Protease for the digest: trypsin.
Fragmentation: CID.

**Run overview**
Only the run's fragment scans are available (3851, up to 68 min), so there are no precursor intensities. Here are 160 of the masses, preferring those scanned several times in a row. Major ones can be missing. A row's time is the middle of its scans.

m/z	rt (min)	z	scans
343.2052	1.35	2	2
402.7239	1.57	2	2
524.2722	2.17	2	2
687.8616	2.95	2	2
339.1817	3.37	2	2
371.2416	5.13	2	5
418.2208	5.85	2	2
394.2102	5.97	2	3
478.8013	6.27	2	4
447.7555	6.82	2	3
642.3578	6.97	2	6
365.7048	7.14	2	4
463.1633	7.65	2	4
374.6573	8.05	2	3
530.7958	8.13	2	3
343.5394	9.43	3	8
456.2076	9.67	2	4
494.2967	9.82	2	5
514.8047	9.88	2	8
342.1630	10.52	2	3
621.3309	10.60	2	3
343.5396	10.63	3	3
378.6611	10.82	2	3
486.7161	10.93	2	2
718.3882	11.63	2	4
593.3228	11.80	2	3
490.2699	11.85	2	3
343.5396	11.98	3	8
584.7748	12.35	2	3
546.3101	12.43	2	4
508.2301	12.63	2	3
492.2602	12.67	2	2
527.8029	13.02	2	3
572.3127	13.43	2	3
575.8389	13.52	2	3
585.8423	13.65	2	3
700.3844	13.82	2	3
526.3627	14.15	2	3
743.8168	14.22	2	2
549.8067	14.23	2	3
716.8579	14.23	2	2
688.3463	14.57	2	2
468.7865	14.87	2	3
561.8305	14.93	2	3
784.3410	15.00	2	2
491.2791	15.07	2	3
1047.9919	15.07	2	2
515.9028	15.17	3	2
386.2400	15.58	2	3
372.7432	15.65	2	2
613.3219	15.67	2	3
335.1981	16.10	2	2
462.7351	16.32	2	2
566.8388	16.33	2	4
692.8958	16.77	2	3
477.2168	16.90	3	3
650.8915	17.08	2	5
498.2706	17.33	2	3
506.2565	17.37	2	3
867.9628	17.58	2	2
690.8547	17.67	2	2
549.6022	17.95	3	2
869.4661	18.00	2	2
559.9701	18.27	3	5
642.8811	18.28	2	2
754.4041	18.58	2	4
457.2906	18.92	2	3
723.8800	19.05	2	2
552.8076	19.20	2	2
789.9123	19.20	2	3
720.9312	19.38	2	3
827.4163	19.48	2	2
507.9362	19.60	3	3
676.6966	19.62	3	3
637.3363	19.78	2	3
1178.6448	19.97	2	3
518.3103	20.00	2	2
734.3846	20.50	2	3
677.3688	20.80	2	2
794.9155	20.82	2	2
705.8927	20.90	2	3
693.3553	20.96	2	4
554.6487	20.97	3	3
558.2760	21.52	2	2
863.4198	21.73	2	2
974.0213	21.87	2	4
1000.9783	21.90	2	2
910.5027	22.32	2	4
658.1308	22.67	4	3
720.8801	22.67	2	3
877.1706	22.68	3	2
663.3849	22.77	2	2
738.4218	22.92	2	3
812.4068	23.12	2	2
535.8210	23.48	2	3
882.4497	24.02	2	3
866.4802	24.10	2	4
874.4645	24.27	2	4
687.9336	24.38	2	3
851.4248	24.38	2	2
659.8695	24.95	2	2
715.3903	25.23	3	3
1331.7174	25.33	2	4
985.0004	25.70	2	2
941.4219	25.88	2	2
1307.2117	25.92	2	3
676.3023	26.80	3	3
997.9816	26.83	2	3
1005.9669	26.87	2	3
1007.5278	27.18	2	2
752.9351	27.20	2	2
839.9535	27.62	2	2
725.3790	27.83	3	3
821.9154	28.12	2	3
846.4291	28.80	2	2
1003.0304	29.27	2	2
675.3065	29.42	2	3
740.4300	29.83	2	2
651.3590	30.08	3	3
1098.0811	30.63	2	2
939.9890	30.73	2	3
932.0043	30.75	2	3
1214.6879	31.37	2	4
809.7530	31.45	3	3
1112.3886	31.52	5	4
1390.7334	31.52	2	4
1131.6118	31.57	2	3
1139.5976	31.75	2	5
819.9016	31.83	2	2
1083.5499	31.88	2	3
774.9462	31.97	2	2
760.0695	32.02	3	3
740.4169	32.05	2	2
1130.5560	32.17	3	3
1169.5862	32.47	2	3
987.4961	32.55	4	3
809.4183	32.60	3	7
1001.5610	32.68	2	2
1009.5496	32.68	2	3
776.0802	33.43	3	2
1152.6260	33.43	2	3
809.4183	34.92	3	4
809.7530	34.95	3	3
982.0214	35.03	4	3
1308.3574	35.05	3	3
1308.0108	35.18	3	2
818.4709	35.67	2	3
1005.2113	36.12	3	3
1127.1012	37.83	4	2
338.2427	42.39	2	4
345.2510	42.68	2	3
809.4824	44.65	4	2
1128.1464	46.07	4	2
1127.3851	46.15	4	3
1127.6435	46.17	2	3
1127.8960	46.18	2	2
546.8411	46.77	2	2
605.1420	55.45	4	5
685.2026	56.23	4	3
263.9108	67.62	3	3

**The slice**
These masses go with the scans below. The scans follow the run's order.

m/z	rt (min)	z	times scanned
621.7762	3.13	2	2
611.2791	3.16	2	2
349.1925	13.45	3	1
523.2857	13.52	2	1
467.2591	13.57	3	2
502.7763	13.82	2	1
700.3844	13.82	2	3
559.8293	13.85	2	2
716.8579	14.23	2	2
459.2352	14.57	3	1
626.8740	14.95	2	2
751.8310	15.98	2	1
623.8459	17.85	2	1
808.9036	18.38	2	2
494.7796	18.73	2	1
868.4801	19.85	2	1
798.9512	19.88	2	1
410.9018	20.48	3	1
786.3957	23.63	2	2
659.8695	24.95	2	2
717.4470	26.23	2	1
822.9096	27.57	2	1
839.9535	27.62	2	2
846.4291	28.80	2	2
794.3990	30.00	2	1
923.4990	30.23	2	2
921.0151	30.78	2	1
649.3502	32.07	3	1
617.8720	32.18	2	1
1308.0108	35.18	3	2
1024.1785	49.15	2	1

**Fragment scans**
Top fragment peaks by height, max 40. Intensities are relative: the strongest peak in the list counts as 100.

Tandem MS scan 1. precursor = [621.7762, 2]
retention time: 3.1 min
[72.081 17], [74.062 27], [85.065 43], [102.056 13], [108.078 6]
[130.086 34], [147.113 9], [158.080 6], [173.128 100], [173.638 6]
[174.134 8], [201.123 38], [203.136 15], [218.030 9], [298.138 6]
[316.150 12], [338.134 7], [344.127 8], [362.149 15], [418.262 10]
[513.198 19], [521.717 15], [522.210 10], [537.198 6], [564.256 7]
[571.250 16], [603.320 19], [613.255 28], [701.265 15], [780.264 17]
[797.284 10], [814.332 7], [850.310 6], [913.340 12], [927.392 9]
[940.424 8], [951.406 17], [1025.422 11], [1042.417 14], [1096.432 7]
Annotation: 147.11 = y1 +K | 298.14 = y2 +E[+21.9819] | 927.39 = y7 | 1042.42 = y8 +D | 521.72 = y8++ | 571.25 = y9++ +V | 201.12 = b2 +TV | 316.15 = b3 +D | 1096.43 = b9 | 130.09 = y1-NH3 | 797.28 = y6-NH3 | 513.20 = y8-NH3++ | 173.13 = a2 | 613.26 = precursor-NH3++ | 72.08 = V immonium
Call: TVDLNNC[+57.0215]QEK + a sodium ion in place of a proton (+21.982 Da) (site open) - fairly confident, 90%

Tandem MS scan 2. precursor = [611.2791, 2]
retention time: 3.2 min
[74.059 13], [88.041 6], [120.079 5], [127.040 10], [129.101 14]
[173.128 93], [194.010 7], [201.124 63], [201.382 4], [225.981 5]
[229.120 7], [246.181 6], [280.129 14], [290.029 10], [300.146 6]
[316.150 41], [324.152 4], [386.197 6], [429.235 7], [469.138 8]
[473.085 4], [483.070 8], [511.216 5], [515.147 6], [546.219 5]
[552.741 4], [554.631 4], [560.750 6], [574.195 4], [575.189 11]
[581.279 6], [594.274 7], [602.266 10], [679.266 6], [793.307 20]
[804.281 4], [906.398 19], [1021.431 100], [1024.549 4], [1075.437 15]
Compared with scan 1, this peptide measures about 20.99 Da lighter. Shared peaks include that scan's b2 and b3. Shifted by that mass, divided by the ion's charge: scan 1's b9 to 1075.44, y7 to 906.40, y8 to 1021.43, y8++ to 511.22, y9++ to 560.75.
Annotation: 679.27 = y5 | 793.31 = y6 +N | 906.40 = y7 +L | 1021.43 = y8 +D | 511.22 = y8++ | 560.75 = y9++ +V | 201.12 = b2 +TV | 316.15 = b3 +D | 429.24 = b4 +L | 1075.44 = b9 | 129.10 = y1-H2O | 74.06 = a1 | 173.13 = a2 | 602.27 = precursor-H2O++ | 229.12 = internal DL | 88.04 = D immonium
Call: TVDLNN[+0.9840]C[+57.0215]QEK - leaning, 70%; else TVDLNNC[+57.0215]Q[+0.9840]EK - doubtful, 20%; else TVDLN[+0.9840]NC[+57.0215]QEK - doubtful, 10%

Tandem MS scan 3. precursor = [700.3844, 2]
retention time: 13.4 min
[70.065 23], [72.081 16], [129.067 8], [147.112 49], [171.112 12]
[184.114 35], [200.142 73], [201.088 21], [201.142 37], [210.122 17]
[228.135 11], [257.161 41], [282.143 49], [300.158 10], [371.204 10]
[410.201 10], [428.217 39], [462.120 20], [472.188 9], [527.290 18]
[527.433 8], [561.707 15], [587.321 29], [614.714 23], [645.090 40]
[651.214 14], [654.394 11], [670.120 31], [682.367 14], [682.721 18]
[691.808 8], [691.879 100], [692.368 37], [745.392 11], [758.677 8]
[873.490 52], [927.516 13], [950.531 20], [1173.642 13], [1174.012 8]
Annotation: 147.11 = y1 +K | 873.49 = y7 | 228.14 = b2 +QV | 428.22 = b4 +AE | 527.29 = b5 +V | 257.16 = y2-H2O | 210.12 = b2-H2O | 282.14 = b3-NH3 | 410.20 = b4-H2O | 200.14 = a2 | 691.88 = precursor-NH3++ | 201.09 = internal AE | 300.16 = internal VAE | 70.07 = P immonium | 72.08 = V immonium
Call: QVAEVPPKEFQK - fairly confident, 90%

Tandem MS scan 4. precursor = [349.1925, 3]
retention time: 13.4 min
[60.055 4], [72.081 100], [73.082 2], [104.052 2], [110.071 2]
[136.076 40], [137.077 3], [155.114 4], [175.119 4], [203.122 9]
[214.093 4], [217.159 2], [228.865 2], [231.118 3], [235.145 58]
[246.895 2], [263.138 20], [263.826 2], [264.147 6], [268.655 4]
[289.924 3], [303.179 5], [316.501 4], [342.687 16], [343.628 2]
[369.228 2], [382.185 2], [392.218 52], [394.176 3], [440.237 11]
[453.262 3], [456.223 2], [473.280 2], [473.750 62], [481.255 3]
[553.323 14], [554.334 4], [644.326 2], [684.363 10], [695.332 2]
Annotation: 175.12 = y1 +R | 303.18 = y2 +Q | 440.24 = y3 +H | 553.32 = y4 +L | 684.36 = y5 +M | 342.69 = y5++ | 392.22 = y6++ +V | 473.75 = y7++ +Y | 263.14 = b2 +VY | 268.66 = y4-NH3++ | 235.15 = a2 | 203.12 = internal VM-CO | 231.12 = internal VM | 72.08 = V immonium | 104.05 = M immonium | 110.07 = H immonium | 136.08 = Y immonium
Call: VYVMLHQR - confident, 99%

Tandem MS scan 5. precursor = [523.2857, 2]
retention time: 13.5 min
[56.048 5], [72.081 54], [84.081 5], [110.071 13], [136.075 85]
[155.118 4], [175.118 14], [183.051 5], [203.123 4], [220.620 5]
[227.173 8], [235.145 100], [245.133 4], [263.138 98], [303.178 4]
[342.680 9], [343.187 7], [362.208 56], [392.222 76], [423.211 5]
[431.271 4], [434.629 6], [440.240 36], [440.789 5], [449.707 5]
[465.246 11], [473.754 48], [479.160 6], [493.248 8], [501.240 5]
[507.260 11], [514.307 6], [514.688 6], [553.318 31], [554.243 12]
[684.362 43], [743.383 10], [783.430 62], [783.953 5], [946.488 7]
The same neutral mass as scan 4, in a different charge state and at about the same time. Shared peaks include that scan's y1, y2, y3, y4, y5, y5++, y6++ and y7++.
Annotation: 175.12 = y1 +R | 303.18 = y2 +Q | 440.24 = y3 +H | 553.32 = y4 +L | 684.36 = y5 +M | 342.68 = y5++ | 783.43 = y6 +V | 392.22 = y6++ | 946.49 = y7 +Y | 473.75 = y7++ | 263.14 = b2 +VY | 362.21 = b3 +V | 493.25 = b4 +M | 743.38 = b6 +LH | 423.21 = y3-NH3 | 465.25 = y7-NH3++ | 245.13 = b2-H2O | 235.15 = a2 | 507.26 = internal YVML | 72.08 = V immonium | 110.07 = H immonium | 136.08 = Y immonium
Call: VYVMLHQR - confident, 99%

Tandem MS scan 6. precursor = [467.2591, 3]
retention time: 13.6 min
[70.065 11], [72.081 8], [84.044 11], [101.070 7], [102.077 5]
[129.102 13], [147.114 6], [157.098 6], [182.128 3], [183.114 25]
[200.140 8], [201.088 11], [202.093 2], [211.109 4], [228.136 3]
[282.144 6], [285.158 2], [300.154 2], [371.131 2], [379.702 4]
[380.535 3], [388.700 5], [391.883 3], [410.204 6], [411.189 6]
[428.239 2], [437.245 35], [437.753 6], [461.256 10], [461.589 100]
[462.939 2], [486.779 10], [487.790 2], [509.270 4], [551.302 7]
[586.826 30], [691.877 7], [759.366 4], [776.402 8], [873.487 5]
Same neutral mass as scan 3, at another charge and at about the same time. The peaks in common include scan 3's b2, y1 and y7.
Annotation: 147.11 = y1 +K | 873.49 = y7 | 437.25 = y7++ | 486.78 = y8++ +V | 551.30 = y9++ +E | 586.83 = y10++ +A | 228.14 = b2 +QV | 129.10 = y1-H2O | 428.24 = y7-H2O++ | 211.11 = b2-NH3 | 282.14 = b3-NH3 | 410.20 = b4-H2O | 411.19 = b4-NH3 | 509.27 = b5-H2O | 101.07 = a1 | 200.14 = a2 | 461.26 = precursor-H2O+++ | 461.59 = precursor-NH3+++ | 201.09 = internal AE | 70.07 = P immonium | 72.08 = V immonium | 84.04 = E-H2O immonium | 202.09 = internal AE isotope
Call: QVAEVPPKEFQK - fairly confident, 90%

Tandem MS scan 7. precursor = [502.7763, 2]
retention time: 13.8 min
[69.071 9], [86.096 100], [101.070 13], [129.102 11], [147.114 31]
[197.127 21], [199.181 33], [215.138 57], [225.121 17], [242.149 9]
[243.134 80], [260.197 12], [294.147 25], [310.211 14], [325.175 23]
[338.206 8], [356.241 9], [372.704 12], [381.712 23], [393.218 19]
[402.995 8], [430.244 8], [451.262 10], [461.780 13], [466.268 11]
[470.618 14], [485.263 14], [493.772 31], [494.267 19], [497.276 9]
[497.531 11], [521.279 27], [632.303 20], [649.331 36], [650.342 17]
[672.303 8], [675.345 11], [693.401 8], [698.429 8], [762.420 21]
Annotation: 147.11 = y1 +K | 294.15 = y2 +M[+15.9949] | 393.22 = y3 +V | 521.28 = y4 +Q | 649.33 = y5 +Q | 325.18 = y5++ | 762.42 = y6 +L | 381.71 = y6++ | 243.13 = b2 +EL | 129.10 = y1-H2O | 632.30 = y5-NH3 | 225.12 = b2-H2O | 338.21 = b3-H2O | 466.27 = b4-H2O | 693.40 = b6-H2O | 215.14 = a2 | 493.77 = precursor-H2O++ | 494.27 = precursor-NH3++ | 242.15 = internal LQ | 86.10 = L/I immonium | 101.07 = Q immonium
Call: ELLQQVM[+15.9949]K - confident, 99%

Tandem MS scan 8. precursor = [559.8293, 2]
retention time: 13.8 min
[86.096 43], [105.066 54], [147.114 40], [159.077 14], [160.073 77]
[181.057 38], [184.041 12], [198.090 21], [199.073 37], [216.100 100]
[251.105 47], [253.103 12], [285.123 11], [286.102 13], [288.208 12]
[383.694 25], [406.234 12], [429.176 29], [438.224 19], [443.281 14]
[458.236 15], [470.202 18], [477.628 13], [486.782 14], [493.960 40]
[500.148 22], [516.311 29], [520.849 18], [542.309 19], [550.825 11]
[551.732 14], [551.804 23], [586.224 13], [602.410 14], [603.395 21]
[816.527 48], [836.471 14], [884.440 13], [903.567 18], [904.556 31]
Annotation: 147.11 = y1 +K | 602.41 = y5 | 816.53 = y7 +LT | 903.57 = y8 +S | 516.31 = y9++ +Q | 216.10 = b2 +SQ | 486.78 = b9++ | 443.28 = y8-H2O++ | 198.09 = b2-H2O | 199.07 = b2-NH3 | 285.12 = b3-H2O | 286.10 = b3-NH3 | 550.83 = precursor-H2O++ | 86.10 = L/I immonium
Call: SQSLTSVIRK - confident, 98%

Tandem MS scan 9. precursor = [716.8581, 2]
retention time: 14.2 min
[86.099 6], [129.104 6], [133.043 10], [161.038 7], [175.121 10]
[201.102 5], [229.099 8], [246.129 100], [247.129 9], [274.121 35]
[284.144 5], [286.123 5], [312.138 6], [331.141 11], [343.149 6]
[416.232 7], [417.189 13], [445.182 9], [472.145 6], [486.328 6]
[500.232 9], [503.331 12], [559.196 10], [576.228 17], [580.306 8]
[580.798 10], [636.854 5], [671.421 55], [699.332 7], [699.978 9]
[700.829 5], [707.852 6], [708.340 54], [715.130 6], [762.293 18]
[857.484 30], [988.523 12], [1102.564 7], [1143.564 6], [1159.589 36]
Annotation: 175.12 = y1 +R | 503.33 = y4 +SLK | 671.42 = y6 +PA | 857.48 = y8 +GE | 988.52 = y9 +M | 1102.56 = y10 +N | 1159.59 = y11 +G | 580.31 = y11++ | 274.12 = b2 +C[+57.0215]I | 331.14 = b3 +G | 445.18 = b4 +N | 576.23 = b5 +M | 762.29 = b7 +GE | 559.20 = b5-NH3 | 133.04 = a1 | 246.13 = a2 | 417.19 = a4 | 707.85 = precursor-H2O++ | 708.34 = precursor-NH3++ | 86.10 = L/I immonium
Call: C[+57.0215]IGNMGEPASLKR - confident, 99%

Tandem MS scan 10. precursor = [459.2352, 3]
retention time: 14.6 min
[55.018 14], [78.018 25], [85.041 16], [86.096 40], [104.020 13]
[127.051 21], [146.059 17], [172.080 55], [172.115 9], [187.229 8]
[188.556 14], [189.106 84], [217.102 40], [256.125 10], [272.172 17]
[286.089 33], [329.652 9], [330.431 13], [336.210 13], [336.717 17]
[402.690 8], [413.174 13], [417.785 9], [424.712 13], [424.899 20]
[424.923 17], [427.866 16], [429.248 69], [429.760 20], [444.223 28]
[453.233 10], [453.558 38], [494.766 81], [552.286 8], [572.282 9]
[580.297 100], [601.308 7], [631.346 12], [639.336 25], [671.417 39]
Annotation: 671.42 = y6 | 336.21 = y6++ | 429.25 = y8++ +GE | 494.77 = y9++ +M | 580.30 = y11++ +GN | 424.90 = y12+++ +I | 217.10 = b2 +CI | 189.11 = a2 | 453.23 = precursor-H2O+++ | 453.56 = precursor-NH3+++ | 86.10 = L/I immonium
Call: CIGNMGEPASLKR - tentative, 40%; else none of these - tentative, 60%

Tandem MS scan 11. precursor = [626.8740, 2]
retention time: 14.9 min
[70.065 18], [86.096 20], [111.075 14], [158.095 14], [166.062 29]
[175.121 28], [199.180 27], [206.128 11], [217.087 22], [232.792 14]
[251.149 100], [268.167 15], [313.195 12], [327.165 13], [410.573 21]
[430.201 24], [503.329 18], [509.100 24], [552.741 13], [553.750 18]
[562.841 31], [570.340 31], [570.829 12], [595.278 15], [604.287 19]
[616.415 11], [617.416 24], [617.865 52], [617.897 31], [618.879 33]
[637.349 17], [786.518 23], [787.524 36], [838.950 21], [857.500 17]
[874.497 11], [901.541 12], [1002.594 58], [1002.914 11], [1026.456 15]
Annotation: 503.33 = y4 | 616.42 = y5 +L | 786.52 = y7 +AV | 901.54 = y8 +D | 1002.59 = y9 +T | 251.15 = b2 +IH | 617.87 = precursor-H2O++ | 86.10 = L/I immonium
Call: IHTDAVLSLRK - confident, 99%

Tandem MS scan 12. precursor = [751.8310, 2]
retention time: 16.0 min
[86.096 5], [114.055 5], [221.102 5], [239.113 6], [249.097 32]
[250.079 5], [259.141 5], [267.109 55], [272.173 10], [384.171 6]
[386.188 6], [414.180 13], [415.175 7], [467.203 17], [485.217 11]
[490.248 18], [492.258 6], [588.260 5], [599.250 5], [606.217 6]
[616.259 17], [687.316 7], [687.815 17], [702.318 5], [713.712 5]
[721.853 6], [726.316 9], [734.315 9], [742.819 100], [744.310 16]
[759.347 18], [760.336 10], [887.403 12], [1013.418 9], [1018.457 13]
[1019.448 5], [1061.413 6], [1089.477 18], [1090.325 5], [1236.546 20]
Annotation: 272.17 = y2 +PR | 490.25 = y4 +SM | 702.32 = y6 +PD | 759.35 = y7 +G | 887.40 = y8 +Q | 1018.46 = y9 +M | 1089.48 = y10 +A | 1236.55 = y11 +F | 687.32 = y12++ +H | 267.11 = b2 +EH | 414.18 = b3 +F | 485.22 = b4 +A | 616.26 = b5 +M | 744.31 = b6 +Q | 1013.42 = b9 +GPD | 249.10 = b2-H2O | 467.20 = b4-H2O | 726.32 = b6-H2O | 239.11 = a2 | 386.19 = a3 | 588.26 = a5 | 742.82 = precursor-H2O++
Call: EHFAMQGPDSMPR - confident, 99%

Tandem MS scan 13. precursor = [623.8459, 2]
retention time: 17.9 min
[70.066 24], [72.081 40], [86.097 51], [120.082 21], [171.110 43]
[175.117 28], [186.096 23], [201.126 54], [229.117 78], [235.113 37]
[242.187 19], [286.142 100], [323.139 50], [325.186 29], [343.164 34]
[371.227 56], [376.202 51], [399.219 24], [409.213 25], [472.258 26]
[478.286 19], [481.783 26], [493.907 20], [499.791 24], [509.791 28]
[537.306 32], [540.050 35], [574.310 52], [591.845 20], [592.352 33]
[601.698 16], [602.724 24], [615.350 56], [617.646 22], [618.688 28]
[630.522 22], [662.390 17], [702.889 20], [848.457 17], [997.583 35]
Annotation: 175.12 = y1 +R | 662.39 = y5 | 848.46 = y7 +AD | 509.79 = y9++ +GL | 574.31 = y10++ +E | 229.12 = b2 +VE | 286.14 = b3 +G | 399.22 = b4 +L | 201.13 = a2 | 371.23 = a4 | 591.85 = precursor-CH4SO++ | 72.08 = V immonium | 86.10 = L/I immonium
Call: VEGLADVIM[+15.9949]KR - confident, 99%

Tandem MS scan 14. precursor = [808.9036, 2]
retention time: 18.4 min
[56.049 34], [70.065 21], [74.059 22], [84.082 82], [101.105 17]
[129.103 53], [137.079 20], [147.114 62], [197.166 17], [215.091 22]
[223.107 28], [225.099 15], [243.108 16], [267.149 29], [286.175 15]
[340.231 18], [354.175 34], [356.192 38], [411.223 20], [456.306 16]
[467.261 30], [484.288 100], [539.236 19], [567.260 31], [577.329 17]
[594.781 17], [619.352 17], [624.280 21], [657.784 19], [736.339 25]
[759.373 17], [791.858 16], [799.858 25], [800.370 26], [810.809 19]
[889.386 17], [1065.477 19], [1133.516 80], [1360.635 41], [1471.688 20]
Annotation: 147.11 = y1 +K | 411.22 = y3 +TY | 889.39 = y7 | 1133.52 = y9 +PF | 567.26 = y9++ | 1360.64 = y11 +NI | 484.29 = b4 | 129.10 = y1-H2O | 736.34 = y12-NH3++ | 354.18 = b3-NH3 | 467.26 = b4-NH3 | 356.19 = b6-NH3++ | 101.11 = a1 | 243.11 = internal QN | 70.07 = P immonium | 74.06 = T immonium | 84.08 = K-NH3 immonium
Call: KQNIPFAEYDTYK - fairly confident, 90%

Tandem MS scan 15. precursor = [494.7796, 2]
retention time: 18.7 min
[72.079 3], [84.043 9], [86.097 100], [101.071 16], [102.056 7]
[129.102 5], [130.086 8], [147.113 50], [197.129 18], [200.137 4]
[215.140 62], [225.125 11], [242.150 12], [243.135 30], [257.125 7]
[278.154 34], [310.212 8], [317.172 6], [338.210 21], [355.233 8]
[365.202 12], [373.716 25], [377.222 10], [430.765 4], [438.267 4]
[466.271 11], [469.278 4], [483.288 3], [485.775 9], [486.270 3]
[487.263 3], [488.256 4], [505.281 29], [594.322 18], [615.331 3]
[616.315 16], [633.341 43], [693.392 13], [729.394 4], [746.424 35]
Compared with scan 7, the neutral mass is about 15.99 Da lighter. The peaks in common include that scan's b2 and y1. Shifted by that mass, divided by the ion's charge: that scan's y2 to 278.15, y3 to 377.22, y4 to 505.28, y5 to 633.34, y5++ to 317.17.
Annotation: 147.11 = y1 +K | 278.15 = y2 +M | 377.22 = y3 +V | 505.28 = y4 +Q | 633.34 = y5 +Q | 317.17 = y5++ | 746.42 = y6 +L | 373.72 = y6++ | 243.14 = b2 +EL | 129.10 = y1-H2O | 130.09 = y1-NH3 | 488.26 = y4-NH3 | 616.32 = y5-NH3 | 729.39 = y6-NH3 | 365.20 = y6-NH3++ | 225.13 = b2-H2O | 338.21 = b3-H2O | 466.27 = b4-H2O | 594.32 = b5-H2O | 693.39 = b6-H2O | 102.06 = a1 | 215.14 = a2 | 485.78 = precursor-H2O++ | 486.27 = precursor-NH3++ | 242.15 = internal LQ | 257.13 = internal QQ | 355.23 = internal LLQ | 469.28 = internal LQQV | 72.08 = V immonium | 84.04 = E-H2O immonium | 86.10 = L/I immonium | 101.07 = Q immonium
Call: ELLQQVMK - confident, 99%

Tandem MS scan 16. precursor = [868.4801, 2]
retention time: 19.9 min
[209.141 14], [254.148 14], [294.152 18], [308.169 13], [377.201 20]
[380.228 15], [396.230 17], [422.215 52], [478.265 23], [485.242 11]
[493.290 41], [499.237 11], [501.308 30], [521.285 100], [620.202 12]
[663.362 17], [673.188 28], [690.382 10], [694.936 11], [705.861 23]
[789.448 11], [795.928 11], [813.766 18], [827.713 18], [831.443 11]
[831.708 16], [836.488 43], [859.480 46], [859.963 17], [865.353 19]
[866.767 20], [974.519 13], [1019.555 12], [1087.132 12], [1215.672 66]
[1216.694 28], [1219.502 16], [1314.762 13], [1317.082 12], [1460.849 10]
Annotation: 294.15 = y2 +M[+15.9949]K | 1019.56 = y9 | 1215.67 = y11 +PV | 422.22 = b4 | 521.29 = b5 +V | 831.44 = b8 +PVN | 1314.76 = b13 | 493.29 = a5 | 859.48 = precursor-H2O++ | 859.96 = precursor-NH3++
Call: VNAHVPVNVVATIQM[+15.9949]K - fairly confident, 90%

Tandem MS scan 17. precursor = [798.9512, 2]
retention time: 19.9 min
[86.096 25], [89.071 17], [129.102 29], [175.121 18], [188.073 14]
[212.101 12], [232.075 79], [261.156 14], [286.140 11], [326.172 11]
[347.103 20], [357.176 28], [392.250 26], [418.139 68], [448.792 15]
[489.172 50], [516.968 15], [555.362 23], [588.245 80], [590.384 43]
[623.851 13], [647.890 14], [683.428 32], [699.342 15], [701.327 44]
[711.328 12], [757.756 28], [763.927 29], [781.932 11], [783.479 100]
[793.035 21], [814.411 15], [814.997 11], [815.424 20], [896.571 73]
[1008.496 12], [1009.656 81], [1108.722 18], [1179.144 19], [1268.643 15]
Annotation: 175.12 = y1 +R | 783.48 = y7 | 392.25 = y7++ | 896.57 = y8 +L | 448.79 = y8++ | 1009.66 = y9 +I | 1108.72 = y10 +V | 590.38 = y11++ +A | 647.89 = y12++ +D | 683.43 = y13++ +A | 232.08 = b2 +AC[+57.0215] | 418.14 = b4 +AD | 489.17 = b5 +A | 588.25 = b6 +V | 701.33 = b7 +I | 814.41 = b8 +L | 286.14 = internal DAV | 347.10 = internal C[+57.0215]AD | 357.18 = internal ADAV | 86.10 = L/I immonium
Call: AC[+57.0215]ADAVILPLKAQAR - confident, 99%

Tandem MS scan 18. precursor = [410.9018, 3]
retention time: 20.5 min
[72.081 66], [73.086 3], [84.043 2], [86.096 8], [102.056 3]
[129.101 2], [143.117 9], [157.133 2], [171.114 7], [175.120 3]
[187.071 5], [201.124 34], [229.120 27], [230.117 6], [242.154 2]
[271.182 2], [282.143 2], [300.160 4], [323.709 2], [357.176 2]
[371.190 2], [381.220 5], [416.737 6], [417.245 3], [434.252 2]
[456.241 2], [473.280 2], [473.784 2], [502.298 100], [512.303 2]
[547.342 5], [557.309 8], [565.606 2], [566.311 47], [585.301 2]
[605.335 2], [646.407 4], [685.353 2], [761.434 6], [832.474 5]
Relative to scan 13, the neutral mass is about 15.99 Da lighter. The peaks in common include that scan's b2 and y1. Moved by the same mass, divided by the ion's charge: that scan's y5 to 646.41, y7 to 832.47, y10++ to 566.31.
Annotation: 175.12 = y1 +R | 434.25 = y3 +MK | 547.34 = y4 +I | 646.41 = y5 +V | 323.71 = y5++ | 761.43 = y6 +D | 381.22 = y6++ | 832.47 = y7 +A | 416.74 = y7++ | 473.28 = y8++ +L | 566.31 = y10++ +EG | 229.12 = b2 +VE | 557.31 = y10-H2O++ | 201.12 = a2 | 143.12 = internal GL-CO | 171.11 = internal GL | 187.07 = internal EG | 357.18 = internal GLAD | 371.19 = internal EGLA | 72.08 = V immonium | 84.04 = E-H2O immonium | 86.10 = L/I immonium | 102.06 = E immonium | 73.09 = V immonium isotope | 473.78 = y8++ isotope
Call: VEGLADVIMKR - confident, 99%

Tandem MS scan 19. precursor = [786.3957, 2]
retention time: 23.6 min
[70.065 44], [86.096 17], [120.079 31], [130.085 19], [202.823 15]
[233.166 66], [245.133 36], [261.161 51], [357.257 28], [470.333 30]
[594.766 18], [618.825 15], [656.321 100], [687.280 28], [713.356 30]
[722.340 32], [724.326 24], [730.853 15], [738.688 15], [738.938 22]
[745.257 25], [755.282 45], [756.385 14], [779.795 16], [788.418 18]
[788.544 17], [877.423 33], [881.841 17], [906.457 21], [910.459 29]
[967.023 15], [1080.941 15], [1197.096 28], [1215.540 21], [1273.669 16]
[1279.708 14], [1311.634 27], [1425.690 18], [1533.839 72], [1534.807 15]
Annotation: none made
Call: none found

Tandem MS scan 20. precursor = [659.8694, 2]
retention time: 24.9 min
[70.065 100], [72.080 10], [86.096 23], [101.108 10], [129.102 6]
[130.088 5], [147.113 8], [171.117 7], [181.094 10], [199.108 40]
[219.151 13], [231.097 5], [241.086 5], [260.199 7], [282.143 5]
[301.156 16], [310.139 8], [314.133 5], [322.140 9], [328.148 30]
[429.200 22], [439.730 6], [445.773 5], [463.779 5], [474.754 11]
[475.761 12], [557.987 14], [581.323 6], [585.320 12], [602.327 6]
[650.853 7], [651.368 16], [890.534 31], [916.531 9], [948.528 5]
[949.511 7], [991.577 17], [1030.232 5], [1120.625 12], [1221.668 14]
Annotation: 147.11 = y1 +K | 260.20 = y2 +L | 581.32 = y5 +SAY | 890.53 = y8 +PLV | 445.77 = y8++ | 991.58 = y9 +T | 1120.63 = y10 +E | 1221.67 = y11 +T | 199.11 = b2 +PT | 328.15 = b3 +E | 429.20 = b4 +T | 129.10 = y1-H2O | 130.09 = y1-NH3 | 602.33 = y11-H2O++ | 181.09 = b2-H2O | 310.14 = b3-H2O | 650.85 = precursor-H2O++ | 231.10 = internal TE | 322.14 = internal SAY | 70.07 = P immonium | 72.08 = V immonium | 86.10 = L/I immonium | 101.11 = K immonium
Call: PTETPLVSAYLK - confident, 99%

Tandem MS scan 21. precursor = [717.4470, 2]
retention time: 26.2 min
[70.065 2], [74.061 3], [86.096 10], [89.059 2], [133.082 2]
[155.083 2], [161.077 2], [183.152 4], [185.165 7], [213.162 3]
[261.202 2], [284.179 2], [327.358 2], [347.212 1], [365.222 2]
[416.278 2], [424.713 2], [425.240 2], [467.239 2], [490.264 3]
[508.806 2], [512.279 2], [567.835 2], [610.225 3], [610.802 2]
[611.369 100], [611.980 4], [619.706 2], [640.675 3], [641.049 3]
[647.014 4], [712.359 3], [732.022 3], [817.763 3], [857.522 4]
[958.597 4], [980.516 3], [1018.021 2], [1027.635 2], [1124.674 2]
Annotation: 857.52 = y8 | 1027.64 = y10 +GI | 1124.67 = y11 +P | 611.37 = y12++ +P | 213.16 = b2 +VI | 185.17 = a2 | 155.08 = internal PG | 365.22 = internal IPPG | 70.07 = P immonium | 74.06 = T immonium | 86.10 = L/I immonium
Call: VIPPGITIVAQAVR - doubtful, 30%; else none of these - leaning, 70%

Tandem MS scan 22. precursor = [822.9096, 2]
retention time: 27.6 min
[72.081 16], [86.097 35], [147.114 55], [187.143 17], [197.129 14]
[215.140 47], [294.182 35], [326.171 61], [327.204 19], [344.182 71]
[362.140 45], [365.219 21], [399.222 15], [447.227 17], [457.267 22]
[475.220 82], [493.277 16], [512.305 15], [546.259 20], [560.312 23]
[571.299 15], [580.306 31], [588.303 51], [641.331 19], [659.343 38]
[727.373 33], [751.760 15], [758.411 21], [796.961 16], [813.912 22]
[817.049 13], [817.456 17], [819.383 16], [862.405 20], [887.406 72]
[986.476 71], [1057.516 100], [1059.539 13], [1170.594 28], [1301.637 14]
Annotation: 147.11 = y1 +K | 294.18 = y2 +F | 365.22 = y3 +A | 493.28 = y4 +Q | 580.31 = y5 +S | 727.37 = y6 +F | 887.41 = y7 +C[+57.0215] | 986.48 = y8 +V | 1057.52 = y9 +A | 1170.59 = y10 +I | 1301.64 = y11 +M | 215.14 = b2 +LT | 344.18 = b3 +E | 475.22 = b4 +M | 588.30 = b5 +I | 659.34 = b6 +A | 758.41 = b7 +V | 197.13 = b2-H2O | 326.17 = b3-H2O | 641.33 = b6-H2O | 187.14 = a2 | 447.23 = a4 | 560.31 = a5 | 813.91 = precursor-H2O++ | 362.14 = internal TEM | 72.08 = V immonium | 86.10 = L/I immonium
Call: LTEMIAVC[+57.0215]FSQAFK - confident, 99%

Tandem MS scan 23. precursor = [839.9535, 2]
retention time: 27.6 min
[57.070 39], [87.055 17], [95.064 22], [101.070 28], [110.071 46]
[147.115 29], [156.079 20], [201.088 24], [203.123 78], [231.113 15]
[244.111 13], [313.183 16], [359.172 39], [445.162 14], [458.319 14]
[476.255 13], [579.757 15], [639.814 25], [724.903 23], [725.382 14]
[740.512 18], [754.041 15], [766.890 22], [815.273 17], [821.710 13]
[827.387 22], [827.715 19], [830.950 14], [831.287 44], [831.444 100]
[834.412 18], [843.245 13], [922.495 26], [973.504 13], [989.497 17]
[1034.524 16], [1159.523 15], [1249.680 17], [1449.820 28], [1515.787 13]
Annotation: none made
Call: unassigned

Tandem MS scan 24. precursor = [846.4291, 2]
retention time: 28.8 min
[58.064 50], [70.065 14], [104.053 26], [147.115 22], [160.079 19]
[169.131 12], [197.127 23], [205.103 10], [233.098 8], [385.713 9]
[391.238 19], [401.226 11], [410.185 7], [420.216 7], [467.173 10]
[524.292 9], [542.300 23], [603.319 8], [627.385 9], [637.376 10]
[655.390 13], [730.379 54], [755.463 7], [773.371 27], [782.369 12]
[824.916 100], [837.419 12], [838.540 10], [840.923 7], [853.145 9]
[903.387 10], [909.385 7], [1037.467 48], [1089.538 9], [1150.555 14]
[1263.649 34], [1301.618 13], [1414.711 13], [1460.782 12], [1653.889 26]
Annotation: none made
Call: not identified

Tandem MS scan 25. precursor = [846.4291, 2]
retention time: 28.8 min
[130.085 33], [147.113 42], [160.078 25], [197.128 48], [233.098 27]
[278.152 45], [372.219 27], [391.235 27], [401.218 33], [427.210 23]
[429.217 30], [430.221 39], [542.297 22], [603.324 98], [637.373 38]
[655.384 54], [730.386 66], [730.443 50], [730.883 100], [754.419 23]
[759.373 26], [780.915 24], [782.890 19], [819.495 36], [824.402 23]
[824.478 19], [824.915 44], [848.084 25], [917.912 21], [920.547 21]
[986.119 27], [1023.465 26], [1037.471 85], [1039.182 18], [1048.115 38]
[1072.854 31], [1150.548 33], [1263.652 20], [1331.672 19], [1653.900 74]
Annotation: 147.11 = y1 +K | 278.15 = y2 +M | 391.24 = y3 +I | 603.32 = y5 +PD | 1037.47 = y9 | 1150.55 = y10 +L | 1263.65 = y11 +L | 730.39 = y13++ +PV | 780.92 = y14++ +T | 233.10 = b2 +MT | 429.22 = b4 +PV | 542.30 = b5 +L | 655.38 = b6 +L | 130.09 = y1-NH3 | 637.37 = b6-H2O | 197.13 = internal PV | 730.88 = y13++ isotope
Call: MTPVLLPEAVPDIMK with a calcium ion in place of two protons (+37.947 Da) (unlocalised) - fairly confident, 90%

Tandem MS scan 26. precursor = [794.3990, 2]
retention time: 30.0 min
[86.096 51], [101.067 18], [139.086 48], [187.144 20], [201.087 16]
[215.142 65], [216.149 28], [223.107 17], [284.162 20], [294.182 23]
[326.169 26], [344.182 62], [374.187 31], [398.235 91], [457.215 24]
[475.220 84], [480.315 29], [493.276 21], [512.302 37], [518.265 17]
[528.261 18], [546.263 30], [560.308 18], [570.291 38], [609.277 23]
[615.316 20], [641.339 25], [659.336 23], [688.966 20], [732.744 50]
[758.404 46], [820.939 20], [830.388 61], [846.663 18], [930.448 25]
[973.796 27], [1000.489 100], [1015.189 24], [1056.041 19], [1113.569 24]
Relative to scan 22, the neutral mass is about 57.02 Da lighter. Recurring here: scan 22's b2, b3, b4, b6, b7, y2 and y4. Shifted by that mass: scan 22's y7 to 830.39, y9 to 1000.49, y10 to 1113.57.
Annotation: 294.18 = y2 +FK | 493.28 = y4 +QA | 830.39 = y7 +CFS | 1000.49 = y9 +AV | 1113.57 = y10 +I | 215.14 = b2 +LT | 344.18 = b3 +E | 475.22 = b4 +M | 659.34 = b6 +IA | 758.40 = b7 +V | 326.17 = b3-H2O | 457.22 = b4-H2O | 570.29 = b5-H2O | 641.34 = b6-H2O | 187.14 = a2 | 86.10 = L/I immonium
Call: LTEMIAVCFSQAFK - confident, 99%

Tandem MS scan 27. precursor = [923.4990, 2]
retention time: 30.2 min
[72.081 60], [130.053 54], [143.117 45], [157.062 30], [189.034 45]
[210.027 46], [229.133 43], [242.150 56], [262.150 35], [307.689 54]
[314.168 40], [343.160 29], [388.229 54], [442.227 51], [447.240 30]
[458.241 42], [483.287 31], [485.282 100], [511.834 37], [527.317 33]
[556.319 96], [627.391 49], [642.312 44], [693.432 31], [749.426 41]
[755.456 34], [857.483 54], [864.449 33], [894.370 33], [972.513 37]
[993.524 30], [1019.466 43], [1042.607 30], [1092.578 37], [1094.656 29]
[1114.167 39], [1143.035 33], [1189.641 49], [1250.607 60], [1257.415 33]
Annotation: 388.23 = y3 +NVR | 485.28 = y4 +P | 556.32 = y5 +A | 857.48 = y8 +STL | 972.51 = y9 +D | 1250.61 = y11 +FM | 242.15 = b3 +GIA | 483.29 = b5 +LQ | 143.12 = a2 | 72.08 = V immonium
Call: GIALQIFMDSTLAPNVR - confident, 99%

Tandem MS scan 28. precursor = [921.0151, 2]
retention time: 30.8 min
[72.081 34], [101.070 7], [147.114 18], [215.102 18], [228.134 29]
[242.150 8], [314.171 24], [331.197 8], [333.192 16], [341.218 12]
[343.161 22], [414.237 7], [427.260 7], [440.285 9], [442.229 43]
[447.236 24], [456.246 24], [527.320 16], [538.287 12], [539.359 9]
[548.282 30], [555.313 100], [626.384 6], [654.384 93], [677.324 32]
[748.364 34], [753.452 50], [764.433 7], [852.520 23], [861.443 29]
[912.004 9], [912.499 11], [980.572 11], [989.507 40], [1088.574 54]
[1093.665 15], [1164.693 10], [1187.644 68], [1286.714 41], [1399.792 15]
Annotation: 147.11 = y1 +K | 333.19 = y2 +W | 447.24 = y3 +N | 548.28 = y4 +T | 677.32 = y5 +E | 748.36 = y6 +A | 861.44 = y7 +L | 989.51 = y8 +Q | 1088.57 = y9 +V | 1187.64 = y10 +V | 1286.71 = y11 +V | 1399.79 = y12 +L | 764.43 = y13++ +Q | 215.10 = b2 +VD | 314.17 = b3 +V | 442.23 = b4 +Q | 555.31 = b5 +L | 654.38 = b6 +V | 753.45 = b7 +V | 852.52 = b8 +V | 980.57 = b9 +Q | 1093.67 = b10 +L | 1164.69 = b11 +A | 538.29 = b5-NH3 | 414.24 = a4 | 527.32 = a5 | 626.38 = a6 | 912.00 = precursor-H2O++ | 912.50 = precursor-NH3++ | 228.13 = internal VQ | 242.15 = internal QL | 341.22 = internal VQL | 343.16 = internal DVQ | 440.29 = internal VQLV | 456.25 = internal DVQL | 72.08 = V immonium | 101.07 = Q immonium
Call: VDVQLVVVQLAETNWK - confident, 99%

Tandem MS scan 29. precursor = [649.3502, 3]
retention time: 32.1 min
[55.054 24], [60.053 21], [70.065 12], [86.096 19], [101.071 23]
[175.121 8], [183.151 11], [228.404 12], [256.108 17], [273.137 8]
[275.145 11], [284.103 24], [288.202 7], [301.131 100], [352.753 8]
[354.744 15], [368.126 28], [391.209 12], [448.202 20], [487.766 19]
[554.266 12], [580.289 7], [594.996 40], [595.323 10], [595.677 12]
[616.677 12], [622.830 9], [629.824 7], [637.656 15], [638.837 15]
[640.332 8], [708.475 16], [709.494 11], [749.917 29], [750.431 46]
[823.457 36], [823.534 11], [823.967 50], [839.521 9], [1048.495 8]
Annotation: 175.12 = y1 +R | 288.20 = y2 +I | 708.48 = y6 | 354.74 = y6++ | 839.52 = y7 +M | 749.92 = y13++ | 823.46 = y14++ +F | 595.00 = y15+++ +H | 301.13 = b2 +YH | 448.20 = b3 +F | 554.27 = b9++ | 273.14 = a2 | 70.07 = P immonium | 86.10 = L/I immonium | 101.07 = Q immonium | 823.97 = y14++ isotope
Call: YHFPEGLLQMPIPLIR with a sodium ion in place of a proton (+21.982 Da); the site is not settled - tentative, 40%; else none of these - tentative, 60%

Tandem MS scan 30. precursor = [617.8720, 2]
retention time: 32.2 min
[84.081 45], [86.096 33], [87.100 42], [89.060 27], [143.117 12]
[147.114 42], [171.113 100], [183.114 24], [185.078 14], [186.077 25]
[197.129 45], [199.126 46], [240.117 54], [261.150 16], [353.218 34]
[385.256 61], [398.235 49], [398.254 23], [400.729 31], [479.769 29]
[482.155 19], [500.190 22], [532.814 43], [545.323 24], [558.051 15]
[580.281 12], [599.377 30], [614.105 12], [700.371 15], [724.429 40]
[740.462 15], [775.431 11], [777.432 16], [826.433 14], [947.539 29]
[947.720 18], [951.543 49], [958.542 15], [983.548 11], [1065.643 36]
Annotation: 147.11 = y1 +K | 724.43 = y6 | 951.54 = y8 +NI | 532.81 = y9++ +L | 171.11 = b2 +GI | 398.24 = b4 +LN | 775.43 = b7 +ILE[+21.9819] | 143.12 = a2 | 84.08 = K-NH3 immonium | 86.10 = L/I immonium
Call: GILNILELSLK with a sodium ion in place of a proton (+21.982 Da) (unlocalised) - fairly confident, 90%

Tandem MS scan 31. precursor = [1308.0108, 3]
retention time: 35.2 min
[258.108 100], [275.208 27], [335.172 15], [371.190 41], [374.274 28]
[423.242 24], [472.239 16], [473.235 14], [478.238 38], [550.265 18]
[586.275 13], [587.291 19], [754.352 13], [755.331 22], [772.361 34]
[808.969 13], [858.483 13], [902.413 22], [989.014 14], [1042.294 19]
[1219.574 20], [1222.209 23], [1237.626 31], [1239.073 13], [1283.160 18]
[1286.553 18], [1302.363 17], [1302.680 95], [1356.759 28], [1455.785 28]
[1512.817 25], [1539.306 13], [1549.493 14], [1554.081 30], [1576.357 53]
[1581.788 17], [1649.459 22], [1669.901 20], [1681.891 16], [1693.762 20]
Annotation: 275.21 = y2 +KK | 374.27 = y3 +V | 755.33 = b6
Call: [-17.0265]-QELTNWEIAQTVLVALHSSSPTQEVM[+15.9949]EEATLIVKK - tentative, 50%; else [-17.0265]-QELTNW[+15.9949]EIAQTVLVALHSSSPTQEVMEEATLIVKK - doubtful, 5%; else none of these - tentative, 45%

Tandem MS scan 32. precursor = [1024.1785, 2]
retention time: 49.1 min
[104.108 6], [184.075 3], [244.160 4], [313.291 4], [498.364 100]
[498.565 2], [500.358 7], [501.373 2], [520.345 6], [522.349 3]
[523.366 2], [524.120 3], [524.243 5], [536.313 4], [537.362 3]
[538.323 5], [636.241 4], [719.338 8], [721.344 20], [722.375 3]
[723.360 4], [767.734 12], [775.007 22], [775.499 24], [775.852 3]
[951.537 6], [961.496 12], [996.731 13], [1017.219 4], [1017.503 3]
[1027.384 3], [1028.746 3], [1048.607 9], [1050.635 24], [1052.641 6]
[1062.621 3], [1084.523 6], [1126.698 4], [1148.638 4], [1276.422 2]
Annotation: none made
Call: not identified

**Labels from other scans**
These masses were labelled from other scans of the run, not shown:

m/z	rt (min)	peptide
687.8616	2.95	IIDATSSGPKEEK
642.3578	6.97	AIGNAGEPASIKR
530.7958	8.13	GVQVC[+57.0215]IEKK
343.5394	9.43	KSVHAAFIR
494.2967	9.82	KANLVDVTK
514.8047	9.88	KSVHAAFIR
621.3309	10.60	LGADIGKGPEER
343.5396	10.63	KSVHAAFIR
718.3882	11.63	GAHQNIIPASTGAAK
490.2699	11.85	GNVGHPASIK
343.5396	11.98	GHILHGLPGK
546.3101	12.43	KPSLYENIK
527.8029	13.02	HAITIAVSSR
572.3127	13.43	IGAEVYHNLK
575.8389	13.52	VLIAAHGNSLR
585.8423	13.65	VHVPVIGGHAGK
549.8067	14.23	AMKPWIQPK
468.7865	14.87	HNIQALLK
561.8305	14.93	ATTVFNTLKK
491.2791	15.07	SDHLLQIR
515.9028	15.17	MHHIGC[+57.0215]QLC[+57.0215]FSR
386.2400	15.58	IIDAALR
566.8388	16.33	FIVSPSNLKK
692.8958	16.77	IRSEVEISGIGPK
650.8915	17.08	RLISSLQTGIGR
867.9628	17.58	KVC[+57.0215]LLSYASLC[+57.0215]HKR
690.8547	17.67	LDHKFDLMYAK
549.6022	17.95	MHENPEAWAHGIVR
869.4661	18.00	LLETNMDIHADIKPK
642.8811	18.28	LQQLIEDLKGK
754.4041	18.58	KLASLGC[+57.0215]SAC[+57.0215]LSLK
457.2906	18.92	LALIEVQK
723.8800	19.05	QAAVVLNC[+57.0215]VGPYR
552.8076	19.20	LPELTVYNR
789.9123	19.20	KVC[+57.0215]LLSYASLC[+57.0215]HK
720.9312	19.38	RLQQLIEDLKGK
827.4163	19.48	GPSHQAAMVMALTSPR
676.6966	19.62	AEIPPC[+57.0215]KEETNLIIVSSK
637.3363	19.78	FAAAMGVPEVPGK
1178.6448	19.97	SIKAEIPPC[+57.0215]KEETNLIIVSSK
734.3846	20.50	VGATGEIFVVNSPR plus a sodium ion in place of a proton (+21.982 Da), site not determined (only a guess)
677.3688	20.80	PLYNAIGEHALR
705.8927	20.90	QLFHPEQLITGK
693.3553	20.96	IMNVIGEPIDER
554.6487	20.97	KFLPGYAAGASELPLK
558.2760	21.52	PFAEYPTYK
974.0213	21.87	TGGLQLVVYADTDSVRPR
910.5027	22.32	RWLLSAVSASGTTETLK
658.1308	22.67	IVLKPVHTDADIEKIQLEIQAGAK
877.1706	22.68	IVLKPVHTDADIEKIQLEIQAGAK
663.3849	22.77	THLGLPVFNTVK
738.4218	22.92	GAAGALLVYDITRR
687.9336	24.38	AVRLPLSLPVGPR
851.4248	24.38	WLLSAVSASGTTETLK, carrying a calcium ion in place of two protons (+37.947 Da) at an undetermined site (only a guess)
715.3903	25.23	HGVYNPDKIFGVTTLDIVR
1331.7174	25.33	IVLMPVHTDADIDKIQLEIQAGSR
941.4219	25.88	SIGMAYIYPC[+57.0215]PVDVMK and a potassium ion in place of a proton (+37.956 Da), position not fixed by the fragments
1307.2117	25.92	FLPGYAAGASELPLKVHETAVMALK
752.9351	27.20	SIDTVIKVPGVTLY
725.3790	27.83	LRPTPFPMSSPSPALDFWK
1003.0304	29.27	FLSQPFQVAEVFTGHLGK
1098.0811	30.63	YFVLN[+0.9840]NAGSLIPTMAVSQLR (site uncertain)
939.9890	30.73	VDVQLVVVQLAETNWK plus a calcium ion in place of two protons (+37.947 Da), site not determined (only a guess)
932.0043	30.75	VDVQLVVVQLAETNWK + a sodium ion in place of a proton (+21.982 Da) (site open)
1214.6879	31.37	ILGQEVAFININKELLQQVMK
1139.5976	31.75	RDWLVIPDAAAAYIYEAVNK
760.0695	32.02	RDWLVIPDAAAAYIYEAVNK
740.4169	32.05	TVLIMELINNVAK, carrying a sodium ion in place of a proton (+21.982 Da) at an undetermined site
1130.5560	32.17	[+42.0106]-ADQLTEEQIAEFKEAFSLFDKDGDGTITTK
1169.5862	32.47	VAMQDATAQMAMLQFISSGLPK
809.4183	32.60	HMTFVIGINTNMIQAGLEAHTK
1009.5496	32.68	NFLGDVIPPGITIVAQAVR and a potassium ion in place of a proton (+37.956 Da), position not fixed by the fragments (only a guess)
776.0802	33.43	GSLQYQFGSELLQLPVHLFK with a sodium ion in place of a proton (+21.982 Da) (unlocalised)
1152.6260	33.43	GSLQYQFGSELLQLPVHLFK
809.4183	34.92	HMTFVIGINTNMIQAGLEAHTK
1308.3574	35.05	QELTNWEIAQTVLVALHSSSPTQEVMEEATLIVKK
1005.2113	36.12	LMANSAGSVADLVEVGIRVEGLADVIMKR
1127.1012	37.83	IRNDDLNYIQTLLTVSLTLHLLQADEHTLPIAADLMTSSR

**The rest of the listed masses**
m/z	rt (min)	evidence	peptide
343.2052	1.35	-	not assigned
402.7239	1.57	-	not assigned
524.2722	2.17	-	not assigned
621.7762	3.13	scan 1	TVDLNNC[+57.0215]QEK + a sodium ion in place of a proton (+21.982 Da) (site open)
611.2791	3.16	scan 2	TVDLNN[+0.9840]C[+57.0215]QEK (site uncertain)
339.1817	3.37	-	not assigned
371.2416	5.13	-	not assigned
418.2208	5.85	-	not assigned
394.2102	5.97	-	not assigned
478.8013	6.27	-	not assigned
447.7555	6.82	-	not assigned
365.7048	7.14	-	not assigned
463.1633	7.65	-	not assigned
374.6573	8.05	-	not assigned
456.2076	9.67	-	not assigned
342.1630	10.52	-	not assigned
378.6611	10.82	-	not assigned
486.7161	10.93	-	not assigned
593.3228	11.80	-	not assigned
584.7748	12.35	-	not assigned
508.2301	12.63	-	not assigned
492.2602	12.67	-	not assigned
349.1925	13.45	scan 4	VYVMLHQR
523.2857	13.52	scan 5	VYVMLHQR
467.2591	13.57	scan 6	QVAEVPPKEFQK
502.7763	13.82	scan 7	ELLQQVM[+15.9949]K
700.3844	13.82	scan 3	QVAEVPPKEFQK
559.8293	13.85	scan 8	SQSLTSVIRK
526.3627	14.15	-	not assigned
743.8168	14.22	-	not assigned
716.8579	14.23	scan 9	C[+57.0215]IGNMGEPASLKR
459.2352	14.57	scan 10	CIGNMGEPASLKR (only a guess)
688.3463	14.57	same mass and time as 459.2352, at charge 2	CIGNMGEPASLKR (only a guess)
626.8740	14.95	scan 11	IHTDAVLSLRK
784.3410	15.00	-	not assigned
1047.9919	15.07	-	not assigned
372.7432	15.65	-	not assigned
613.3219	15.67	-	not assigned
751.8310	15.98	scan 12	EHFAMQGPDSMPR
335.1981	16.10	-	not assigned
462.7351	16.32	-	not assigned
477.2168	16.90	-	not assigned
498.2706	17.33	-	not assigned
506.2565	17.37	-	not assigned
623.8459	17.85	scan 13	VEGLADVIM[+15.9949]KR
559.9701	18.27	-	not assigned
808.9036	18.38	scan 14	KQNIPFAEYDTYK
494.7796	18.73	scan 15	ELLQQVMK
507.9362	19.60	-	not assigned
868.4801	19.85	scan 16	VNAHVPVNVVATIQM[+15.9949]K
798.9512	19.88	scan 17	AC[+57.0215]ADAVILPLKAQAR
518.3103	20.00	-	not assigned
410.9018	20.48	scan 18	VEGLADVIMKR
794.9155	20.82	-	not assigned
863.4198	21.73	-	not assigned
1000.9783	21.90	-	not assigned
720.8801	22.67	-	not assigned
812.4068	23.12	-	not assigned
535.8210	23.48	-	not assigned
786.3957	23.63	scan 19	not assigned
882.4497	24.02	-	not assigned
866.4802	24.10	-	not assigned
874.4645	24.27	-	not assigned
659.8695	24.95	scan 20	PTETPLVSAYLK
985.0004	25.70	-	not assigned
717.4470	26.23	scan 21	VIPPGITIVAQAVR (only a guess)
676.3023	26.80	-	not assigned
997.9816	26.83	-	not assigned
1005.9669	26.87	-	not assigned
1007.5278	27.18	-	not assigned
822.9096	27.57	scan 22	LTEMIAVC[+57.0215]FSQAFK
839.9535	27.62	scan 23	not assigned
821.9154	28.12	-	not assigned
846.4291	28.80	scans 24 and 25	MTPVLLPEAVPDIMK, carrying a calcium ion in place of two protons (+37.947 Da) at an undetermined site
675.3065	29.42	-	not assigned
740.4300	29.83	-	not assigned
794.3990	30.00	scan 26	LTEMIAVCFSQAFK
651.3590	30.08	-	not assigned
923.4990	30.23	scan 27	GIALQIFMDSTLAPNVR
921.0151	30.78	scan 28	VDVQLVVVQLAETNWK
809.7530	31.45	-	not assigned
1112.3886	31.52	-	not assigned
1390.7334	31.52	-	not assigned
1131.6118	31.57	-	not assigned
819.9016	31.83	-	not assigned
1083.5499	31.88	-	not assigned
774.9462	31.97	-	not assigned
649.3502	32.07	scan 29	YHFPEGLLQMPIPLIR, carrying a sodium ion in place of a proton (+21.982 Da) at an undetermined site (only a guess)
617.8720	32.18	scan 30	GILNILELSLK with a sodium ion in place of a proton (+21.982 Da) (unlocalised)
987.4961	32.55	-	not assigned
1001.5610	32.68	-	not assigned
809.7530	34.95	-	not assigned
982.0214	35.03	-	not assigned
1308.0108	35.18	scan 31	[-17.0265]-QELTNWEIAQTVLVALHSSSPTQEVM[+15.9949]EEATLIVKK (uncertain)
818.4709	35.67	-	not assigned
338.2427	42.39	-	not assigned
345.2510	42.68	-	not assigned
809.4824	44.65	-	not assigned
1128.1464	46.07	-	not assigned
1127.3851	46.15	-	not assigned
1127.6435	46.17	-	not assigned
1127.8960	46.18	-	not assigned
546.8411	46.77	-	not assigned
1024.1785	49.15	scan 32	not assigned
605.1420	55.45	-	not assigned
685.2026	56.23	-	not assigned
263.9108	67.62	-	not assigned